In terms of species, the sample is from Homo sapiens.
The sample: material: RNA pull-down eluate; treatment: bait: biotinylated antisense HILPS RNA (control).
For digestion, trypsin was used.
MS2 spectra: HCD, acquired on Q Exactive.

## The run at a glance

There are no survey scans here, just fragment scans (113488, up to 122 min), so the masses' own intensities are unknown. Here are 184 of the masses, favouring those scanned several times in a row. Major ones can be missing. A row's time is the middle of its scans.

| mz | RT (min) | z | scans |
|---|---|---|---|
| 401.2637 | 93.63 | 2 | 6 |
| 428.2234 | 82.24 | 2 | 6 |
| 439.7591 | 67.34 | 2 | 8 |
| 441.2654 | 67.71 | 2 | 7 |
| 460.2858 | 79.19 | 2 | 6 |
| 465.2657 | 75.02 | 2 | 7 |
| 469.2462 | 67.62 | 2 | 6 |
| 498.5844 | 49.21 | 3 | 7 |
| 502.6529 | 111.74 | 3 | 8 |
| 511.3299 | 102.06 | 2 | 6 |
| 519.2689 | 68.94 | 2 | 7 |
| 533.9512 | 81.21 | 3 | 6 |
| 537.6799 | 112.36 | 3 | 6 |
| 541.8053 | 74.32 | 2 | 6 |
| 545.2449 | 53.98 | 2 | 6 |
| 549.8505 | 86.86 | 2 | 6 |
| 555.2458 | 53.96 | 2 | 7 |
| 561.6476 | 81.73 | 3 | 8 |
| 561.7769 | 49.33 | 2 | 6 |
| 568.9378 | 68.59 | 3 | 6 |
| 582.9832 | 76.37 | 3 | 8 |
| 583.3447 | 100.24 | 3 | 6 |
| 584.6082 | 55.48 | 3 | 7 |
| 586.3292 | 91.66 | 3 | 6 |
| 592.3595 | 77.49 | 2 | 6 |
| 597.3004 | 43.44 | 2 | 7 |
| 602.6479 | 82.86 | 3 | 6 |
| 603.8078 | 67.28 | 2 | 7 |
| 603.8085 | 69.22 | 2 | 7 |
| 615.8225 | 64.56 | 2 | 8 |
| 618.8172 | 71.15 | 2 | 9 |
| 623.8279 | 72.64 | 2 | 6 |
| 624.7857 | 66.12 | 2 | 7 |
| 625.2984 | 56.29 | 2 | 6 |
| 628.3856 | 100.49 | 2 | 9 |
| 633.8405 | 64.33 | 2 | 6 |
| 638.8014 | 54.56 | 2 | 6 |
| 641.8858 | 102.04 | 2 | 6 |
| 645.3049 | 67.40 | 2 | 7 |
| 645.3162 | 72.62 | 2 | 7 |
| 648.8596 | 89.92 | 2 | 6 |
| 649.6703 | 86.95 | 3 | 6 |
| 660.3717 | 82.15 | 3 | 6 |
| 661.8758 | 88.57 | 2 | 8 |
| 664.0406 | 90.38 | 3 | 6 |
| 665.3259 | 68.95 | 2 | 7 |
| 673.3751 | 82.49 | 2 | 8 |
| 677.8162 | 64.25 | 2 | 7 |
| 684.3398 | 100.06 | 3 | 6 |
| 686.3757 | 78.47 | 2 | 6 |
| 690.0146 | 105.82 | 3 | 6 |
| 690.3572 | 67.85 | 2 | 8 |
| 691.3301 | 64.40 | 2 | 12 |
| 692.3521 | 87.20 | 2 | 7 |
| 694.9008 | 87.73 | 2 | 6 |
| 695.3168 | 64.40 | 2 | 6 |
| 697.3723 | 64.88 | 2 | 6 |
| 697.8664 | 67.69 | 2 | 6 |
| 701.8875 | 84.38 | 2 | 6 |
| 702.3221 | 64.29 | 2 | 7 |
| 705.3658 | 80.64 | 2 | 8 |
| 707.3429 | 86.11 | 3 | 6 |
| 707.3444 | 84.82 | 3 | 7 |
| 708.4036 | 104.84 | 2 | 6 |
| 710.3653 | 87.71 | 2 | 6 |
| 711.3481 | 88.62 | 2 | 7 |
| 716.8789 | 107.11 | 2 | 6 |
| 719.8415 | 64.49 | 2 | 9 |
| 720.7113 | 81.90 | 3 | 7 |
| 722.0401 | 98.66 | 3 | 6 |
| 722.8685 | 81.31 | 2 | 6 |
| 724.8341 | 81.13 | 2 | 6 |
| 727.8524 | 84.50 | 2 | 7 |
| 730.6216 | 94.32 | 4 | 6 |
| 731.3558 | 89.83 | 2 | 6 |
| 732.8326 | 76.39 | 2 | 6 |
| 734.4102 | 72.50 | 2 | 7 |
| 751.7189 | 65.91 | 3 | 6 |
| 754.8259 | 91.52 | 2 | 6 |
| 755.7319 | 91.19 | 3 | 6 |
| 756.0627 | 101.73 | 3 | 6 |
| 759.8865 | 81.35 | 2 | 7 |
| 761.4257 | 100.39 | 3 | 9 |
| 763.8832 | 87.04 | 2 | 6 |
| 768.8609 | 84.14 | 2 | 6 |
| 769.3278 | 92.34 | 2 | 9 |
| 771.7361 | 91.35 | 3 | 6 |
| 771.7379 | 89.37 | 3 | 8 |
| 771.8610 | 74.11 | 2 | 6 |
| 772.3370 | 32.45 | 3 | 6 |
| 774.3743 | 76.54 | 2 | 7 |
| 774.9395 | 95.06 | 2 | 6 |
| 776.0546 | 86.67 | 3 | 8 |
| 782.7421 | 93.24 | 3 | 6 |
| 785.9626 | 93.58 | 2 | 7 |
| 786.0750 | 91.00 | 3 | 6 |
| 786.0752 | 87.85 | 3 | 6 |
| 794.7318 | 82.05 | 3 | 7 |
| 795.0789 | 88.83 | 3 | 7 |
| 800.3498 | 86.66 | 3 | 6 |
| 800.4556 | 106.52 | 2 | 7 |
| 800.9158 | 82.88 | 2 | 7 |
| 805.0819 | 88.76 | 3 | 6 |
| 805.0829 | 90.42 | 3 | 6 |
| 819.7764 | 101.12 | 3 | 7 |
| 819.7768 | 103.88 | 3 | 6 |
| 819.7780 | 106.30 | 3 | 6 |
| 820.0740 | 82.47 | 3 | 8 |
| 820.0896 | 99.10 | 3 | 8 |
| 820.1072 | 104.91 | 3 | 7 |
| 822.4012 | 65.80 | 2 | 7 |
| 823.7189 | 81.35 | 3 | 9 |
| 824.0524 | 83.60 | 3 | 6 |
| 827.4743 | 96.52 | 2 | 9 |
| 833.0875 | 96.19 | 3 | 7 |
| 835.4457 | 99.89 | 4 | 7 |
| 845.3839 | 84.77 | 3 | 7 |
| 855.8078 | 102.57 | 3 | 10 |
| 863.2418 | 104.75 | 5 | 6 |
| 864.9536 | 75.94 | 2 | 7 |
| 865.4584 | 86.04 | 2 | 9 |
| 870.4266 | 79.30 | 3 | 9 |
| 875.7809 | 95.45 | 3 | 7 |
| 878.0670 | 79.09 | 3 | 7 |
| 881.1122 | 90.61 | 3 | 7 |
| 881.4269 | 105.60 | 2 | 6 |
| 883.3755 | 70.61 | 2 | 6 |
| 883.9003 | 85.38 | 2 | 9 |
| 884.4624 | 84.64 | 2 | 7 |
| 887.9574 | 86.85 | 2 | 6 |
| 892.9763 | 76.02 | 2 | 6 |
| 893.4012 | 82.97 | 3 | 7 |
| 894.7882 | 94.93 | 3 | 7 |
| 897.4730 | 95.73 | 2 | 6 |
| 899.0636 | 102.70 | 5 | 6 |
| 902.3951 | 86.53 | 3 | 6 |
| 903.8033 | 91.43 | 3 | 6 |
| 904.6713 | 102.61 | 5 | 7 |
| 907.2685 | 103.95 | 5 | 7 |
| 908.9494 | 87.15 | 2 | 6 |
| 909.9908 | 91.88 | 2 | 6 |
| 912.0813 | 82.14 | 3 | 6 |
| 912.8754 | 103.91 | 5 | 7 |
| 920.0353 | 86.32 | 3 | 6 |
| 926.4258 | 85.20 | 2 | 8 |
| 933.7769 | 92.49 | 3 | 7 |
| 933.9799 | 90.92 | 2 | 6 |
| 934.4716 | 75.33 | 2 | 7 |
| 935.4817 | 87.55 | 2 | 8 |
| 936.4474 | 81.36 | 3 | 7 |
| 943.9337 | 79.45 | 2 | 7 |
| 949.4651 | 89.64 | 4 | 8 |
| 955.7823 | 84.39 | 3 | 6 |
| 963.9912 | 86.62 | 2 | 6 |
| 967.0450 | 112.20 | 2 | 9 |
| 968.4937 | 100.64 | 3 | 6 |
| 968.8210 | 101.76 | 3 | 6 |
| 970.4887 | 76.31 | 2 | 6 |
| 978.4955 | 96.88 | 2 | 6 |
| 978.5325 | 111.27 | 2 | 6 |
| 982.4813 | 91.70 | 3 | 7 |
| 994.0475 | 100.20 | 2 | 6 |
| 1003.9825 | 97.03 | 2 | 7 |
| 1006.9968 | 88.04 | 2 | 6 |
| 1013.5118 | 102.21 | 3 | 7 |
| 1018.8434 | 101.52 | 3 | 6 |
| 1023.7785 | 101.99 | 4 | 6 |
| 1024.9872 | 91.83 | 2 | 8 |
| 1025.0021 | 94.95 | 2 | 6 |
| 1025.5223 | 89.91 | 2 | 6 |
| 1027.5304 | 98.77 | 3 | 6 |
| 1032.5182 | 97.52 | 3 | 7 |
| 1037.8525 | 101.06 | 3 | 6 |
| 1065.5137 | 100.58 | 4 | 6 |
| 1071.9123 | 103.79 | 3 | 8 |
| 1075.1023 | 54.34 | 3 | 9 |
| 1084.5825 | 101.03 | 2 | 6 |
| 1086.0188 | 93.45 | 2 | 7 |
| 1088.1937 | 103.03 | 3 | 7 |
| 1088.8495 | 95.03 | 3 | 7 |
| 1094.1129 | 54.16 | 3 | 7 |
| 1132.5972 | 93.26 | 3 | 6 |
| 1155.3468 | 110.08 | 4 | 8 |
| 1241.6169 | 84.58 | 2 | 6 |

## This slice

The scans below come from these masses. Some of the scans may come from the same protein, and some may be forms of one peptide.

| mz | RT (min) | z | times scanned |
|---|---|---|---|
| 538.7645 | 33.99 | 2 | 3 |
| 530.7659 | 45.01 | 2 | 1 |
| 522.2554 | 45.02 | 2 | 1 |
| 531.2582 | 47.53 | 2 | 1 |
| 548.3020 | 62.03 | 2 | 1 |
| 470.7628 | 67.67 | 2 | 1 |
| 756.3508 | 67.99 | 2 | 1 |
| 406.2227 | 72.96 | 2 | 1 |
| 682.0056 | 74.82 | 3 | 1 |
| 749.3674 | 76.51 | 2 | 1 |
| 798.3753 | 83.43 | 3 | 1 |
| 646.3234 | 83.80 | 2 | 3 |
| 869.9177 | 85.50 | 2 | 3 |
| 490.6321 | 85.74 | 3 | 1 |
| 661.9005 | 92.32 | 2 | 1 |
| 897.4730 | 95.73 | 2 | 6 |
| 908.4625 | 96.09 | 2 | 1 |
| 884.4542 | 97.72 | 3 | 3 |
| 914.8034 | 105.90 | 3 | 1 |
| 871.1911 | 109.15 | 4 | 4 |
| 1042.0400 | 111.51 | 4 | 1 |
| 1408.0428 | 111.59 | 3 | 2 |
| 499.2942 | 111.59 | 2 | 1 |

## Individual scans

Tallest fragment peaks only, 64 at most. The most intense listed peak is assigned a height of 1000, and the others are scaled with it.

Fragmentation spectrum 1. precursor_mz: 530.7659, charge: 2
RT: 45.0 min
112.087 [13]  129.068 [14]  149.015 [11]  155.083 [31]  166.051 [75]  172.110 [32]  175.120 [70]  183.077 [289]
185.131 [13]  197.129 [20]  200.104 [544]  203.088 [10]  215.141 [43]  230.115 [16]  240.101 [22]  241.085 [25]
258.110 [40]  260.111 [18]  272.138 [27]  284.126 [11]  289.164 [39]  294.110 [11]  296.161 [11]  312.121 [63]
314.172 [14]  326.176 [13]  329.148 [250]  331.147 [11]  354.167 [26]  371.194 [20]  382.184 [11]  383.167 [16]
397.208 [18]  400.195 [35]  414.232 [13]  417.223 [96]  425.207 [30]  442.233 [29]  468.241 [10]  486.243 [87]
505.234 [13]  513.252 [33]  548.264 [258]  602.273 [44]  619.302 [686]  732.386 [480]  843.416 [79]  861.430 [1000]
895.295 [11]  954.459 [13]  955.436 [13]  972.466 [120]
Peptide call: AQEIAMQNR (99%)
Annotation: 112.087 -> imm(R-NH3) | 172.110 -> a2 | 175.120 -> y1 | 183.077 -> b2-NH3 | 185.131 -> internal-IA | 200.104 -> b2 | 203.088 -> internal-AM | 230.115 -> internal-QE-CO | 240.101 -> internal-QE-H2O | 258.110 -> internal-QE | 272.138 -> y2-NH3 | 289.164 -> y2 | 296.161 -> internal-EIA-H2O | 312.121 -> b3-NH3 | 314.172 -> internal-EIA | 329.148 -> b3 | 331.147 -> internal-AMQ | 371.194 -> internal-QEI | 400.195 -> y3-NH3 | 417.223 -> y3 | 425.207 -> b4-NH3 | 442.233 -> b4 | 486.243 -> y8-H2O++ | 548.264 -> y4 | 602.273 -> y5-NH3 | 619.302 -> y5 | 732.386 -> y6 | 843.416 -> y7-H2O | 861.430 -> y7 | 972.466 -> y8-NH3

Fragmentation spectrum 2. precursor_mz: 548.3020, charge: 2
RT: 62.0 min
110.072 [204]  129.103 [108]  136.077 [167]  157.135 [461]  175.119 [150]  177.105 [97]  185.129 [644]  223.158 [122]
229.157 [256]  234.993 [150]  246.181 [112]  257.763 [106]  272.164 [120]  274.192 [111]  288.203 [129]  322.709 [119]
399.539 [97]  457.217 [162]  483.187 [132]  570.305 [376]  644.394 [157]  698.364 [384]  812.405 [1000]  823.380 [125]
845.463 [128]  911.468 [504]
Peptide call: ALVNQLH[Oxidation]ER (75%); alternatively something unlisted (25%)
Annotation: 110.072 -> imm(H) | 157.135 -> a2 | 175.119 -> y1 | 185.129 -> b2 | 457.217 -> y3 | 570.305 -> y4 | 698.364 -> y5 | 812.405 -> y6 | 911.468 -> y7

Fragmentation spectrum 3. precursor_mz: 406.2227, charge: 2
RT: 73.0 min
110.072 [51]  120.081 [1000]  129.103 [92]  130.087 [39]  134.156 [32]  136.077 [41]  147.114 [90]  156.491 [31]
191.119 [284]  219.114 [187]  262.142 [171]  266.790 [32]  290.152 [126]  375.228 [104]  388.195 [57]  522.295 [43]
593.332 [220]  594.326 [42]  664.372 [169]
Peptide call: FAAFIDK (99%)
Annotation: 120.081 -> imm(F) | 129.103 -> y1-H2O | 130.087 -> y1-NH3 | 147.114 -> y1 | 191.119 -> a2 | 219.114 -> b2 | 262.142 -> y2 | 290.152 -> b3 | 375.228 -> y3 | 522.295 -> y4 | 593.332 -> y5 | 664.372 -> y6

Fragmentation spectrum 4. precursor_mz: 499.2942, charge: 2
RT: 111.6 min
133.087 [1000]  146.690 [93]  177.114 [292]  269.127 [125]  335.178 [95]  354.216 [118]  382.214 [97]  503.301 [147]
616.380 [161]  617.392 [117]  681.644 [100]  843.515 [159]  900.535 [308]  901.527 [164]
Peptide call: PGGGIITGIGR (99%)
Annotation: 269.127 -> b4 | 354.216 -> a5 | 382.214 -> b5 | 503.301 -> y5 | 616.380 -> y6 | 843.515 -> y9 | 900.535 -> y10

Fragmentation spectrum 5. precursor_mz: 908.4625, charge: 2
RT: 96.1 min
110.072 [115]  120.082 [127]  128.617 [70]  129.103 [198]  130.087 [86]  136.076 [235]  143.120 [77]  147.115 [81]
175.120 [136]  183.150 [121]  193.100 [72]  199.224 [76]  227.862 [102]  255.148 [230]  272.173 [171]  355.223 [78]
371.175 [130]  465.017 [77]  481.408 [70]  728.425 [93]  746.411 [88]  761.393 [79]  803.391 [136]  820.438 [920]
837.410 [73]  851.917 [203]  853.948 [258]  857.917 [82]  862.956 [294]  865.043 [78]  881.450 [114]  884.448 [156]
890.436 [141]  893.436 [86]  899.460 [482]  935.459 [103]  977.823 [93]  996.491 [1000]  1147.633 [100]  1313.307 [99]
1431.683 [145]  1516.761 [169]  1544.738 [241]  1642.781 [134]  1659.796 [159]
Peptide call: none found

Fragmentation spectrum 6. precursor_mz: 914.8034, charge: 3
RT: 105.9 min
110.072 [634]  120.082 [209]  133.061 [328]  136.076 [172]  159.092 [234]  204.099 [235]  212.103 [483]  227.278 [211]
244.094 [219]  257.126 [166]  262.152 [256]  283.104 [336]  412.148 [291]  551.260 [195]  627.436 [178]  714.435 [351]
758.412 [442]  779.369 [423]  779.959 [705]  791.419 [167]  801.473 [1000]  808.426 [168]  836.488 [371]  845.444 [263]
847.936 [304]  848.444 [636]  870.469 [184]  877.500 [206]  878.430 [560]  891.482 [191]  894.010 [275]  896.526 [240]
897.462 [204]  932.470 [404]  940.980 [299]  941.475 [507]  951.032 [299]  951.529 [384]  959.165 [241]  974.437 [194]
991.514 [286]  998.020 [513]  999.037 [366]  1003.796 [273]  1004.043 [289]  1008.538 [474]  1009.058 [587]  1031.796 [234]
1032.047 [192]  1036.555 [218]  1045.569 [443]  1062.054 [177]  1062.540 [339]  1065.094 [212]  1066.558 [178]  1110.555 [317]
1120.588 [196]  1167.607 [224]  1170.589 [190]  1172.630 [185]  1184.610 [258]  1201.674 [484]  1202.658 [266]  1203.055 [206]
Peptide call: unassigned

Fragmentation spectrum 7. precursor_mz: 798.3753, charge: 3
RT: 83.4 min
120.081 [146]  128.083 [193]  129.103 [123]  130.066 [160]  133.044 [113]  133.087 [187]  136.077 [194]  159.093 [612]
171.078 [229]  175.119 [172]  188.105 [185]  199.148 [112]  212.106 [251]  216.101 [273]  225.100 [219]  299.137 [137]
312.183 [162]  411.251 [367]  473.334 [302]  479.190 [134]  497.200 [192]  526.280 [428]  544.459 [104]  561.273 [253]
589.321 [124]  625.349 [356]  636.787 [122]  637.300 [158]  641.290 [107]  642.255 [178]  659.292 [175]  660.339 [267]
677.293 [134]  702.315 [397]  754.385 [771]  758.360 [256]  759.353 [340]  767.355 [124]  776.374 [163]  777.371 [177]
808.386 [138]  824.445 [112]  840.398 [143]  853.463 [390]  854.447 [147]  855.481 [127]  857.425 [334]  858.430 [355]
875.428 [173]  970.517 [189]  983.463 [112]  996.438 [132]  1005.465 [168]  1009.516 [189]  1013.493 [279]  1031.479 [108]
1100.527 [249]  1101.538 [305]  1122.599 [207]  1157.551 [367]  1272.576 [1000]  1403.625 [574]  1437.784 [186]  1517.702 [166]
Peptide call: ASGFHYNVLSC[Carbamidomethyl]EGC[Carbamidomethyl]KGFFRR with an M+1 precursor (25%); alternatively ASGFHYN[Deamidated]VLSC[Carbamidomethyl]EGC[Carbamidomethyl]KGFFRR (20%); alternatively something unlisted (55%)
Annotation for the first candidate: 120.081 -> imm(F) | 133.044 -> imm(C(cam)) | 136.077 -> imm(Y) | 175.119 -> y1 | 188.105 -> a3 | 216.101 -> b3 | 625.349 -> y4 | 702.315 -> y11++ | 808.386 -> y13++ | 970.517 -> y7 | 1403.625 -> y11

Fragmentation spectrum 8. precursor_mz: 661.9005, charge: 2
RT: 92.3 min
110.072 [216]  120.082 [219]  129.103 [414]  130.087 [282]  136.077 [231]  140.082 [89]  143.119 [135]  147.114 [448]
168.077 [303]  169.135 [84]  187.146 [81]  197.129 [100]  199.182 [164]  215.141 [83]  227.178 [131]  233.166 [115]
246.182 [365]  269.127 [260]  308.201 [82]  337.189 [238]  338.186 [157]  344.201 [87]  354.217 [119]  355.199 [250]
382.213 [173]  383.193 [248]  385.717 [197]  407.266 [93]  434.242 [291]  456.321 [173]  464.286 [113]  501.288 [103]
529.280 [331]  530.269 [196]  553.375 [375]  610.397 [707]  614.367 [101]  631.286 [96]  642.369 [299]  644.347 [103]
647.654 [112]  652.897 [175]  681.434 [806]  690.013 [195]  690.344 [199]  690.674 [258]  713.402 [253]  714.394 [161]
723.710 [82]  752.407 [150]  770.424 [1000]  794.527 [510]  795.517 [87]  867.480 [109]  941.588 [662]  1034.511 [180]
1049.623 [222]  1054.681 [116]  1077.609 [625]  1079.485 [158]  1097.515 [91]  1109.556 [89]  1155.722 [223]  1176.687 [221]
Peptide call: QGT[Dehydrated]IFLAGPPLVK (70%); alternatively something unlisted (30%)
Annotation: 120.082 -> imm(F) | 129.103 -> y1-H2O | 130.087 -> y1-NH3 | 147.114 -> y1 | 168.077 -> b2-H2O | 169.135 -> internal-T[Dehydrated]I-CO | 197.129 -> internal-T[Dehydrated]I | 246.182 -> y2 | 269.127 -> b3 | 308.201 -> internal-PPL | 344.201 -> internal-T[Dehydrated]IF | 354.217 -> a4 | 382.213 -> b4 | 407.266 -> internal-PPLV | 456.321 -> y4 | 501.288 -> a5 | 529.280 -> b5 | 553.375 -> y5 | 610.397 -> y6 | 614.367 -> a6 | 642.369 -> b6 | 652.897 -> precursor-H2O++ | 681.434 -> y7 | 713.402 -> b7 | 752.407 -> b8-H2O | 770.424 -> b8 | 794.527 -> y8 | 867.480 -> b9 | 941.588 -> y9 | 1049.623 -> a11 | 1054.681 -> y10 | 1077.609 -> b11 | 1176.687 -> b12

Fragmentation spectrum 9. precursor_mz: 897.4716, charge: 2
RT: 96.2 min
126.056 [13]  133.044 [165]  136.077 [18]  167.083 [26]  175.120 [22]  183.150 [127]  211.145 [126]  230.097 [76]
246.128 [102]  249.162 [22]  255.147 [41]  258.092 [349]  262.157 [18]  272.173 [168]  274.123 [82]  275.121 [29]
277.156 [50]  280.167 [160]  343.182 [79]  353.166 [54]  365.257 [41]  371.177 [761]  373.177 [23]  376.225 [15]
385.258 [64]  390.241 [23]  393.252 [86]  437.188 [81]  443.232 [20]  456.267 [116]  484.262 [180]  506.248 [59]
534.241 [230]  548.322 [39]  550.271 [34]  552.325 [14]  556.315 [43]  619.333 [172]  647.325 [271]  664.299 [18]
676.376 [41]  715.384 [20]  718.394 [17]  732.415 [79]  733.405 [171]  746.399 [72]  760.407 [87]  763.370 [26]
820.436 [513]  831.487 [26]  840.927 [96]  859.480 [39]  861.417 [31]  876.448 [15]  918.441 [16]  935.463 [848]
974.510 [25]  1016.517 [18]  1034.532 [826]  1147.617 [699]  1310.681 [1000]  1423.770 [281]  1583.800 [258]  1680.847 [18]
Peptide call: LPC[Carbamidomethyl]IYLVDSGGAYLPR (99%)
Annotation: 133.044 -> imm(C(cam)) | 136.077 -> imm(Y) | 175.120 -> y1 | 183.150 -> a2 | 211.145 -> b2 | 230.097 -> internal-PC[Carbamidomethyl]-CO | 246.128 -> internal-C[Carbamidomethyl]I-CO | 249.162 -> internal-IY-CO | 255.147 -> y2-NH3 | 258.092 -> internal-PC[Carbamidomethyl] | 272.173 -> y2 | 274.123 -> internal-C[Carbamidomethyl]I | 277.156 -> internal-IY | 343.182 -> a3 | 353.166 -> b3-H2O | 371.177 -> b3 | 376.225 -> internal-YLV | 385.258 -> y3 | 390.241 -> internal-IYL | 437.188 -> internal-C[Carbamidomethyl]IY | 456.267 -> a4 | 484.262 -> b4 | 534.241 -> internal-PC[Carbamidomethyl]IY | 548.322 -> y4 | 550.271 -> internal-C[Carbamidomethyl]IYL | 619.333 -> a5 | 647.325 -> b5 | 676.376 -> y6 | 732.415 -> a6 | 733.405 -> y7 | 746.399 -> internal-PC[Carbamidomethyl]IYLV | 760.407 -> b6 | 820.436 -> y8 | 831.487 -> a7 | 840.927 -> y15++ | 859.480 -> b7 | 918.441 -> y9-NH3 | 935.463 -> y9 | 974.510 -> b8 | 1016.517 -> y10-H2O | 1034.532 -> y10 | 1147.617 -> y11 | 1310.681 -> y12 | 1423.770 -> y13 | 1583.800 -> y14 | 1680.847 -> y15

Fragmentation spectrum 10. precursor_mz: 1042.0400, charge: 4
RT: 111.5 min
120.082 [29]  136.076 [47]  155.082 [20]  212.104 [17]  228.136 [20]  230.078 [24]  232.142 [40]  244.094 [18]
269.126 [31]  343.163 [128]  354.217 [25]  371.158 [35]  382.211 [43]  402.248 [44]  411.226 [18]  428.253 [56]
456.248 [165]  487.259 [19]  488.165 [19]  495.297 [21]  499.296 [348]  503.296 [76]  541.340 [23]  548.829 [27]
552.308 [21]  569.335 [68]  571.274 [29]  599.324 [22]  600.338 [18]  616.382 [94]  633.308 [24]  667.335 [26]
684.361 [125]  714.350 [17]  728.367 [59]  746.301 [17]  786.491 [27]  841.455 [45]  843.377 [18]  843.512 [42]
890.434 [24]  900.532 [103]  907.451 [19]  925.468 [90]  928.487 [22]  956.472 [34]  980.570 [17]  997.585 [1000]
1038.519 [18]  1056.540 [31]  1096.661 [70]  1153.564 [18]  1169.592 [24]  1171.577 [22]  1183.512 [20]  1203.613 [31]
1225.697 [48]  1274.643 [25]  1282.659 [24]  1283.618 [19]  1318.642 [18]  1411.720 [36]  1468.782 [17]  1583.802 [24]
Compared with scan 4, this peptide measures about 3167.56 Da heavier. The peaks in common include scan 4's y5, y6, y9 and y10.
Peptide call: IDNLIDPGSPFLELSQFAGYQLYDNEEVPGGGIITGIGR (90%)
Annotation: 120.082 -> imm(F) | 136.076 -> imm(Y) | 155.082 -> internal-PG | 212.104 -> internal-PGG | 228.136 -> internal-NL | 230.078 -> internal-DN | 232.142 -> y2 | 244.094 -> internal-NE | 269.126 -> internal-PGGG | 343.163 -> b3 | 382.211 -> internal-PGGGI | 402.248 -> y4 | 428.253 -> a4 | 456.248 -> b4 | 487.259 -> internal-PFLE | 488.165 -> internal-DNEE | 495.297 -> internal-PGGGII | 499.296 -> y11++ | 503.296 -> y5 | 541.340 -> a5 | 548.829 -> y12++ | 552.308 -> b5-NH3 | 569.335 -> b5 | 599.324 -> internal-PGSPFL | 616.382 -> y6 | 667.335 -> b6-NH3 | 684.361 -> b6 | 786.491 -> y8 | 843.512 -> y9 | 900.532 -> y10 | 907.451 -> b9-H2O | 925.468 -> b9 | 997.585 -> y11 | 1096.661 -> y12 | 1169.592 -> b11 | 1225.697 -> y13 | 1411.720 -> b13 | 1468.782 -> y15 | 1583.802 -> y16

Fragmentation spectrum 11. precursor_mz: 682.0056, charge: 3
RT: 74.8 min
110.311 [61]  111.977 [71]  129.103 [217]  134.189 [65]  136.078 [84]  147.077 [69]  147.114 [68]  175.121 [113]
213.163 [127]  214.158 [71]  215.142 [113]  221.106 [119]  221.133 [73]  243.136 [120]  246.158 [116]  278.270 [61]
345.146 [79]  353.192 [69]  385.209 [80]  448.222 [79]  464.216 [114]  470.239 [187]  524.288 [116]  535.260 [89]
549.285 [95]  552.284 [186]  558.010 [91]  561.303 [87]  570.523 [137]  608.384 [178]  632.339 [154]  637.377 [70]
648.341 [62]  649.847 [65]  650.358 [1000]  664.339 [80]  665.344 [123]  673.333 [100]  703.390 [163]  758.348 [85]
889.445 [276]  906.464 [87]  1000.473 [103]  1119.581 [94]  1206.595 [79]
Peptide call: LEAAVAQSEQQGEAALSDAR (90%)
Annotation: 175.121 -> y1 | 215.142 -> a2 | 243.136 -> b2 | 246.158 -> y2 | 345.146 -> internal-QSE | 385.209 -> b4 | 448.222 -> y4 | 561.303 -> y5 | 632.339 -> y6 | 889.445 -> y9 | 1000.473 -> y10-NH3

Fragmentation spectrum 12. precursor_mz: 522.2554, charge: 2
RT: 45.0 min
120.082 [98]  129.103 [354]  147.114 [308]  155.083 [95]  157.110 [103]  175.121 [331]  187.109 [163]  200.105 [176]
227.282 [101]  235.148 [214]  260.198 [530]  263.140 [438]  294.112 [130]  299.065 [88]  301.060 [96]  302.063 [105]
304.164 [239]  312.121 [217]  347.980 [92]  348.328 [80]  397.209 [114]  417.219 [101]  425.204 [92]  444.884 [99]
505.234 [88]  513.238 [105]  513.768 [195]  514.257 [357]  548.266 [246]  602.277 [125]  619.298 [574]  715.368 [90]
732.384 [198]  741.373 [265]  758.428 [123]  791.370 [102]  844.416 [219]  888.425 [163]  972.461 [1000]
Peptide call: unknown

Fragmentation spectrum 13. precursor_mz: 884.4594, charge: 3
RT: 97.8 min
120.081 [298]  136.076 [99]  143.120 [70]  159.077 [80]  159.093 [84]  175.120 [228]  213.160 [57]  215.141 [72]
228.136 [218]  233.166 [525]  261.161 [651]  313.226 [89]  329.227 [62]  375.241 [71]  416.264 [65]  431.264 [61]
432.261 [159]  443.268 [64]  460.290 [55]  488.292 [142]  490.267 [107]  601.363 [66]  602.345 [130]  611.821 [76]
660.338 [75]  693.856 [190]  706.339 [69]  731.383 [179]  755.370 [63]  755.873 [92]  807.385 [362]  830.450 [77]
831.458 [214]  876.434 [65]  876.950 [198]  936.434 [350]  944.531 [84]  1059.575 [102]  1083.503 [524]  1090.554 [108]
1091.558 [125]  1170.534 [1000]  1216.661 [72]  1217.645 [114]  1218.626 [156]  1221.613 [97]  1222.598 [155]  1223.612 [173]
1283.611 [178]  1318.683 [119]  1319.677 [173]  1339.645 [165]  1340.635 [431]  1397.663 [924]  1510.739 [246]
Peptide call: EPEQLRKLFIGGLSFETTDDSLR (90%)
Annotation: 120.081 -> imm(F) | 175.120 -> y1 | 228.136 -> internal-IGG | 233.166 -> internal-LF-CO | 261.161 -> internal-LF | 375.241 -> y3 | 431.264 -> internal-LFIG | 490.267 -> y4 | 706.339 -> y6 | 755.873 -> y14++ | 807.385 -> y7 | 876.950 -> y16-H2O++ | 936.434 -> y8 | 1083.503 -> y9 | 1170.534 -> y10 | 1283.611 -> y11 | 1340.635 -> y12 | 1397.663 -> y13 | 1510.739 -> y14

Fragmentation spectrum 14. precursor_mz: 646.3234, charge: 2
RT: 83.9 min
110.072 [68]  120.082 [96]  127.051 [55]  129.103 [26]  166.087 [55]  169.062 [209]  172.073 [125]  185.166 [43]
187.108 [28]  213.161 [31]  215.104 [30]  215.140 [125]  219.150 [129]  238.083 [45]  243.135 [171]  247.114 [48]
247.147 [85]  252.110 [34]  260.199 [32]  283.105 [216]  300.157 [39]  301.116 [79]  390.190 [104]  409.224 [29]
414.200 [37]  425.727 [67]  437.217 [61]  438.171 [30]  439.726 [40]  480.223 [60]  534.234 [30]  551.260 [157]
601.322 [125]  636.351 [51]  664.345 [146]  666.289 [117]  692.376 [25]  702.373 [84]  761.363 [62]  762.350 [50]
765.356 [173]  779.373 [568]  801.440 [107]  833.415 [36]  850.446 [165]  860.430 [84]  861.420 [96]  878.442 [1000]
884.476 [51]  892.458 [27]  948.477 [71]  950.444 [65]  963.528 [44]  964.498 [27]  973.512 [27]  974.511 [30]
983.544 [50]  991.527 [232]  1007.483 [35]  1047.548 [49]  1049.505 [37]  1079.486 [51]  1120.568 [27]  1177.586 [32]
Peptide call: no confident match

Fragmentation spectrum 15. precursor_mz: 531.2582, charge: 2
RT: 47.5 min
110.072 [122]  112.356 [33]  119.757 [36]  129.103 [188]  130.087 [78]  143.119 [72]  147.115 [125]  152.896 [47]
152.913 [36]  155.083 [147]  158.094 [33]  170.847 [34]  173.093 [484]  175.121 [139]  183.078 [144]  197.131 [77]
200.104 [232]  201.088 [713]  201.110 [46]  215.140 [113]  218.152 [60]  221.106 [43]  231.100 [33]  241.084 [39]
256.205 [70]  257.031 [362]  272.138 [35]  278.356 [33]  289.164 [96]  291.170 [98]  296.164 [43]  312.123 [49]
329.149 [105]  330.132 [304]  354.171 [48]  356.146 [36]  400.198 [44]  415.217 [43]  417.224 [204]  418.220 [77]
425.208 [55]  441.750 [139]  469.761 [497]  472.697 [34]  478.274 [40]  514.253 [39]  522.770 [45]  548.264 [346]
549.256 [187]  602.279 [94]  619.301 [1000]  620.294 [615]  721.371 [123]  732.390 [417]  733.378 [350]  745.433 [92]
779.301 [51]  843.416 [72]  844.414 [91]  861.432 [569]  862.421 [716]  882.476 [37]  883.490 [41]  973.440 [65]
Compared with scan 1, this peptide measures about 0.98 Da heavier. Shared peaks include scan 1's y1, y2, y3, y4, y5, y6 and y7. Moved by the same mass: that scan's b2 to 201.088, b3 to 330.132.
Peptide call: AQ[Deamidated]EIAMQNR (95%)
Annotation: 158.094 -> y1-NH3 | 173.093 -> a2 | 175.121 -> y1 | 183.078 -> b2-H2O | 201.088 -> b2 | 272.138 -> y2-NH3 | 289.164 -> y2 | 312.123 -> b3-H2O | 330.132 -> b3 | 400.198 -> y3-NH3 | 417.224 -> y3 | 425.208 -> b4-H2O | 514.253 -> b5 | 548.264 -> y4 | 602.279 -> y5-NH3 | 619.301 -> y5 | 732.390 -> y6 | 843.416 -> y7-H2O | 861.432 -> y7 | 973.440 -> y8-NH3

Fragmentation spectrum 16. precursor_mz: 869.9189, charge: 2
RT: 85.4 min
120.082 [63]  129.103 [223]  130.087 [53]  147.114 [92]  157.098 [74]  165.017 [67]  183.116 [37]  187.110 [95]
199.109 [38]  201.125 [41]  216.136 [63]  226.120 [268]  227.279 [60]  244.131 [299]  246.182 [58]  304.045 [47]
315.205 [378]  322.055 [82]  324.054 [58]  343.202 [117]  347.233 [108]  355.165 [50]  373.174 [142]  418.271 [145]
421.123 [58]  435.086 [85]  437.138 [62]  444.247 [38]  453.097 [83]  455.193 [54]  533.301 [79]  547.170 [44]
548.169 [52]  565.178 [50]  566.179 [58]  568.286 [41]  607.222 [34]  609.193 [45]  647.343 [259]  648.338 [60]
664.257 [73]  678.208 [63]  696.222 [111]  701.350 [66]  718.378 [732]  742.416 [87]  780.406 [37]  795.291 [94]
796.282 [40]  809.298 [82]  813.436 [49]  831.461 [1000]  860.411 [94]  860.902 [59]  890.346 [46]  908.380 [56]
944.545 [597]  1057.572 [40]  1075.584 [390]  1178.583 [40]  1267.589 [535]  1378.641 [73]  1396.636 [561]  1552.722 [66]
Peptide call: not identified

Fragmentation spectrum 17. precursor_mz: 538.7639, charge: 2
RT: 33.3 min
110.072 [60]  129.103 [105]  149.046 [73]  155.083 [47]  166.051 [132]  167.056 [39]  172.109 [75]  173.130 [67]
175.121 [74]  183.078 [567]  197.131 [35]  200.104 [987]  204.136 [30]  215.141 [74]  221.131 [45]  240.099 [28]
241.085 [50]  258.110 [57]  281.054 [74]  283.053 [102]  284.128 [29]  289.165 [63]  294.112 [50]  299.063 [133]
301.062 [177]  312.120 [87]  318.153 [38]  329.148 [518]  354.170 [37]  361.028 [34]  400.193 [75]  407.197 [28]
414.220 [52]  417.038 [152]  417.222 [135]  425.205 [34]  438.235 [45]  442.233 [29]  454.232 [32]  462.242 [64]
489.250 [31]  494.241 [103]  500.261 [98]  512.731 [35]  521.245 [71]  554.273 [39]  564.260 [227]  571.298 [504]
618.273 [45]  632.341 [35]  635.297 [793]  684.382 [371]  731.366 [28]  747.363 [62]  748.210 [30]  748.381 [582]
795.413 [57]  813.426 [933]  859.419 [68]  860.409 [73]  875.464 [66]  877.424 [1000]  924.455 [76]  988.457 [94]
Compared with scan 1, this peptide measures about 16.00 Da heavier. Shared peaks include scan 1's b2, b3, b4, y1, y2 and y3. Moved by the same mass: that scan's y4 to 564.260, y5 to 635.297, y6 to 748.381, y7 to 877.424.
Peptide call: AQEIAM[Oxidation]QNR (99%)
Annotation: 172.109 -> a2 | 175.121 -> y1 | 183.078 -> b2-NH3 | 200.104 -> b2 | 240.099 -> internal-QE-H2O | 258.110 -> internal-QE | 289.165 -> y2 | 312.120 -> b3-NH3 | 318.153 -> y5++ | 329.148 -> b3 | 400.193 -> y3-NH3 | 417.222 -> y3 | 425.205 -> b4-NH3 | 442.233 -> b4 | 494.241 -> y8-H2O++ | 500.261 -> y4-CH4SO | 564.260 -> y4 | 571.298 -> y5-CH4SO | 618.273 -> y5-NH3 | 635.297 -> y5 | 684.382 -> y6-CH4SO | 748.381 -> y6 | 813.426 -> y7-CH4SO | 859.419 -> y7-H2O | 877.424 -> y7 | 988.457 -> y8-NH3

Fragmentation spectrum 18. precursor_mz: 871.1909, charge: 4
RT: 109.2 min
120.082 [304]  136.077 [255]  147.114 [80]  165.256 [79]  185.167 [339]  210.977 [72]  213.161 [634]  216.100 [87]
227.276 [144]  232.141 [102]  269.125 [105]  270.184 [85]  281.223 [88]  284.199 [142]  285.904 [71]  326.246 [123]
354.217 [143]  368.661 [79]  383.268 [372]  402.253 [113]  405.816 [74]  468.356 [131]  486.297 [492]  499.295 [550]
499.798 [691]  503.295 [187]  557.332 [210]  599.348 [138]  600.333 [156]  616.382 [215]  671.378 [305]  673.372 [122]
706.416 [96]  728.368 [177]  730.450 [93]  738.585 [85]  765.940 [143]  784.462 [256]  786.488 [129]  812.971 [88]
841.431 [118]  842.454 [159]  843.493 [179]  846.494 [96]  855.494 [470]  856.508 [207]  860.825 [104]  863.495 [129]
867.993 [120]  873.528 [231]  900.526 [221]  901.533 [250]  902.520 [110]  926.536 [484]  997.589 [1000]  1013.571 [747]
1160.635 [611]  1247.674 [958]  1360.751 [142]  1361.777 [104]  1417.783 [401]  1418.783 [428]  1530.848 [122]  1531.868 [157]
Compared with scan 10, this peptide measures about 683.40 Da lighter. Shared peaks include scan 10's y4, y5, y6, y8, y9, y10, y11 and y11++.
Peptide call: PGSPFLELSQFAGYQLYDNEEVPGGGIITGIGR (90%)
Annotation: 120.082 -> imm(F) | 136.077 -> imm(Y) | 232.141 -> y2 | 269.125 -> internal-PGGG | 284.199 -> internal-GII | 402.253 -> y4 | 499.295 -> y11++ | 499.798 -> y11++ isotope | 503.295 -> y5 | 599.348 -> y6-NH3 | 616.382 -> y6 | 728.368 -> b7 | 786.488 -> y8 | 841.431 -> b8 | 843.493 -> y9 | 900.526 -> y10 | 901.533 -> y10 isotope | 997.589 -> y11

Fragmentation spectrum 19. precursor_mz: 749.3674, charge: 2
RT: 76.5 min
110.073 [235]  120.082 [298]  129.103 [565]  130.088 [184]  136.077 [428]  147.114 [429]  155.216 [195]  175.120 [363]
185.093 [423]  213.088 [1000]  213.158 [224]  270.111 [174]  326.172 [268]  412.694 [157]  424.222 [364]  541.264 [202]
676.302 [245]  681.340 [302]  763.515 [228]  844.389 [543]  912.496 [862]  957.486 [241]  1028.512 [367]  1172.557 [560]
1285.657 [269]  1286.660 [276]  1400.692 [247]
Peptide call: PDLGSALYQENYK (99%)
Annotation: 129.103 -> y1-H2O | 130.088 -> y1-NH3 | 136.077 -> imm(Y) | 147.114 -> y1 | 185.093 -> a2 | 213.088 -> b2 | 326.172 -> b3 | 424.222 -> y3 | 541.264 -> b6 | 844.389 -> y6 | 957.486 -> y7 | 1028.512 -> y8 | 1172.557 -> y10 | 1285.657 -> y11 | 1286.660 -> y11 isotope | 1400.692 -> y12

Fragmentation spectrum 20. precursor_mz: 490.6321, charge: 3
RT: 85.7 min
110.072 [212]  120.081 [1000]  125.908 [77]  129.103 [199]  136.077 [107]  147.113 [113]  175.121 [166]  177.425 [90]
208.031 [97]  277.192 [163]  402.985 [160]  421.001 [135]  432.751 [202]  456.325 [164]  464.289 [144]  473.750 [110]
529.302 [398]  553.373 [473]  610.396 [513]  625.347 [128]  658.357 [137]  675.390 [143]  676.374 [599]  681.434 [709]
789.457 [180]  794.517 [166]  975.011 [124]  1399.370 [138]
Peptide call: KQ[Deamidated]GTIFLAGPPLVK (95%)
Annotation: 120.081 -> imm(F) | 129.103 -> y1-H2O | 147.113 -> y1 | 277.192 -> y5++ | 456.325 -> y4 | 529.302 -> b5 | 553.373 -> y5 | 610.396 -> y6 | 658.357 -> b6-H2O | 676.374 -> b6 | 681.434 -> y7 | 789.457 -> b7 | 794.517 -> y8

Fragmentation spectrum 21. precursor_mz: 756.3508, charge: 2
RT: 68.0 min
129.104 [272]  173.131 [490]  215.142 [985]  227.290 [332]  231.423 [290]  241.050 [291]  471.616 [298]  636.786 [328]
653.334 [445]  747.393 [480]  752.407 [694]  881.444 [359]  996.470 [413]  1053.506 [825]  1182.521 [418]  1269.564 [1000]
Peptide call: EISEGDEVEVYSR (99%)
Annotation: 215.142 -> a2 | 653.334 -> y5 | 752.407 -> y6 | 881.444 -> y7 | 996.470 -> y8 | 1053.506 -> y9 | 1182.521 -> y10 | 1269.564 -> y11

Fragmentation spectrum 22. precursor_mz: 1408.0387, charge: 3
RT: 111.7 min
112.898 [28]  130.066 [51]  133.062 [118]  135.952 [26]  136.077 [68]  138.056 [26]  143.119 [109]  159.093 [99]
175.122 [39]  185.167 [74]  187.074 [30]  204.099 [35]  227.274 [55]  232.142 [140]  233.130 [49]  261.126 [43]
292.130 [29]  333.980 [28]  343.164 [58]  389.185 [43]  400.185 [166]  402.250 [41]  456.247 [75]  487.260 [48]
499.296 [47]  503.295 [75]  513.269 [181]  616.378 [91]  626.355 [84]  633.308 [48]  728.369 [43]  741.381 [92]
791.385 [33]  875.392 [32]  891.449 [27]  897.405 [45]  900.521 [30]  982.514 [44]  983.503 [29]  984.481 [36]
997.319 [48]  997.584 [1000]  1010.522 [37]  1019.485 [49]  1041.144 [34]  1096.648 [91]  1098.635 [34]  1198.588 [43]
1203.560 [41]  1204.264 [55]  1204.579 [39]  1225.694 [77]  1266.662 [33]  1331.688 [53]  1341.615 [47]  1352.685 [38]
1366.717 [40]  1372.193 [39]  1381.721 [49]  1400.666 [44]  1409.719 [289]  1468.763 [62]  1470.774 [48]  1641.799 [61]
Peptide call: [Carbamidomethyl]-IDNLIDPGSPFLELSQFAGYQLYDNEEVPGGGIITGIGR (40%); alternatively something unlisted (60%)
Annotation: 136.077 -> imm(Y) | 143.119 -> a1 | 175.122 -> y1 | 232.142 -> y2 | 292.130 -> internal-YQ | 343.164 -> internal-DNL | 389.185 -> internal-GSPF | 400.185 -> b3 | 402.250 -> y4 | 456.247 -> internal-DNLI | 487.260 -> internal-PFLE | 499.296 -> y11++ | 503.295 -> y5 | 513.269 -> b4 | 616.378 -> y6 | 626.355 -> b5 | 741.381 -> b6 | 900.521 -> y10 | 997.584 -> y11 | 1096.648 -> y12 | 1225.694 -> y13 | 1468.763 -> y15

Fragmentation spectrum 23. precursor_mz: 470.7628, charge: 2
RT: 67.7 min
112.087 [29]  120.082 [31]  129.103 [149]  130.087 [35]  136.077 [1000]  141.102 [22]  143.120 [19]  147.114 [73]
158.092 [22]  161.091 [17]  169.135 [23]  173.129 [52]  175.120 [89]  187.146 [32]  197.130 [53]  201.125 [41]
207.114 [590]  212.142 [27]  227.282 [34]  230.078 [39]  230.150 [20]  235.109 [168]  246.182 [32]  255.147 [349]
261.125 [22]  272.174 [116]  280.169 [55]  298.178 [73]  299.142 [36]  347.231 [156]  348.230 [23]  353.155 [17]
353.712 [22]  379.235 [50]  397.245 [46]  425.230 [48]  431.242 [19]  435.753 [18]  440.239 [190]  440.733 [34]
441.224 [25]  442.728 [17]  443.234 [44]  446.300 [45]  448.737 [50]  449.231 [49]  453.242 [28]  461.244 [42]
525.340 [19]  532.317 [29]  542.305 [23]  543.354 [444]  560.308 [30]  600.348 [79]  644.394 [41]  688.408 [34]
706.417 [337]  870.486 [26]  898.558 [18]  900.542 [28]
Peptide call: AYYPVTVK (99%)
Annotation: 129.103 -> y1-H2O | 130.087 -> y1-NH3 | 136.077 -> imm(Y) | 147.114 -> y1 | 169.135 -> internal-PV-CO | 173.129 -> internal-VT-CO | 197.130 -> internal-PV | 201.125 -> internal-VT | 207.114 -> a2 | 235.109 -> b2 | 246.182 -> y2 | 261.125 -> internal-YP | 280.169 -> internal-PVT-H2O | 298.178 -> internal-PVT | 347.231 -> y3 | 353.712 -> y6++ | 397.245 -> internal-PVTV | 446.300 -> y4 | 461.244 -> internal-YPVT | 525.340 -> y5-H2O | 543.354 -> y5 | 688.408 -> y6-H2O | 706.417 -> y6

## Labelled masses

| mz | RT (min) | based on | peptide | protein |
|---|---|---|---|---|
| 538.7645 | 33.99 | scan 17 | AQEIAM[Oxidation]QNR | MCCC2 |
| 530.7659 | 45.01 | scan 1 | AQEIAMQNR | MCCC2 |
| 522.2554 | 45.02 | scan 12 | not assigned | - |
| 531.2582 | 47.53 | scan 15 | AQ[Deamidated]EIAMQNR | MCCC2 |
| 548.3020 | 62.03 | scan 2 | ALVNQLH[Oxidation]ER (uncertain) | MCCC2, if the peptide is right |
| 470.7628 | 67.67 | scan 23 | AYYPVTVK | MCCC2 |
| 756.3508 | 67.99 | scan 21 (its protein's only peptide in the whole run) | EISEGDEVEVYSR | FXR1 (rests on one peptide) |
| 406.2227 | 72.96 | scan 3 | FAAFIDK | KRT83 (or a close relative), a contaminant |
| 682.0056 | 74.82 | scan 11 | LEAAVAQSEQQGEAALSDAR | KRT83 (or a close relative), a contaminant |
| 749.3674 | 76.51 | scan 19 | PDLGSALYQENYK | MCCC2 |
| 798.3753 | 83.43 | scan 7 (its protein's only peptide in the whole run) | ASGFHYNVLSC[Carbamidomethyl]EGC[Carbamidomethyl]KGFFRR with an M+1 precursor (only a guess) | NR1H3 (or a close relative), if the peptide is right (rests on one peptide) |
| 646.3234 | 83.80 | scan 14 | not assigned | - |
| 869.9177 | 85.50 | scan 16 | not assigned | - |
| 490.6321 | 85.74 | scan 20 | KQ[Deamidated]GTIFLAGPPLVK | MCCC2 |
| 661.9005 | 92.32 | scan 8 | QGT[Dehydrated]IFLAGPPLVK (uncertain) | MCCC2, if the peptide is right |
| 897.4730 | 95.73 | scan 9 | LPC[Carbamidomethyl]IYLVDSGGAYLPR | MCCC2 |
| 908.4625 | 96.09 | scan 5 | not assigned | - |
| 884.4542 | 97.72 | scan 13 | EPEQLRKLFIGGLSFETTDDSLR | HNRNPA3 |
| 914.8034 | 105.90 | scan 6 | not assigned | - |
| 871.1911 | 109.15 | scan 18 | PGSPFLELSQFAGYQLYDNEEVPGGGIITGIGR | MCCC2 |
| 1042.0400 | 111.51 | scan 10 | IDNLIDPGSPFLELSQFAGYQLYDNEEVPGGGIITGIGR | MCCC2 |
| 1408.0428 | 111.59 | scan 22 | [Carbamidomethyl]-IDNLIDPGSPFLELSQFAGYQLYDNEEVPGGGIITGIGR (only a guess) | MCCC2, if the peptide is right |
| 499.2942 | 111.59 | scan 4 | PGGGIITGIGR | MCCC2 |

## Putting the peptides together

- Scans 1, 4, 9, 10, 15, 17, 18, 19, 20 and 23: 8 peptides of Methylcrotonoyl-CoA carboxylase beta chain, mitochondrial (MCCC2, Q9HCC0). These scans cover residues 35-47, 87-125, 144-151, 156-180 and 235-248 of its 563 residues. Scans 2, 8 and 22 may belong here too.
- Scans 3 and 11: 2 peptides of Keratin, type II cuticular Hb3 (KRT83, P78385), a common contaminant. These scans cover residues 122-128 and 351-370 of its 493 residues. Each could also come from a close relative.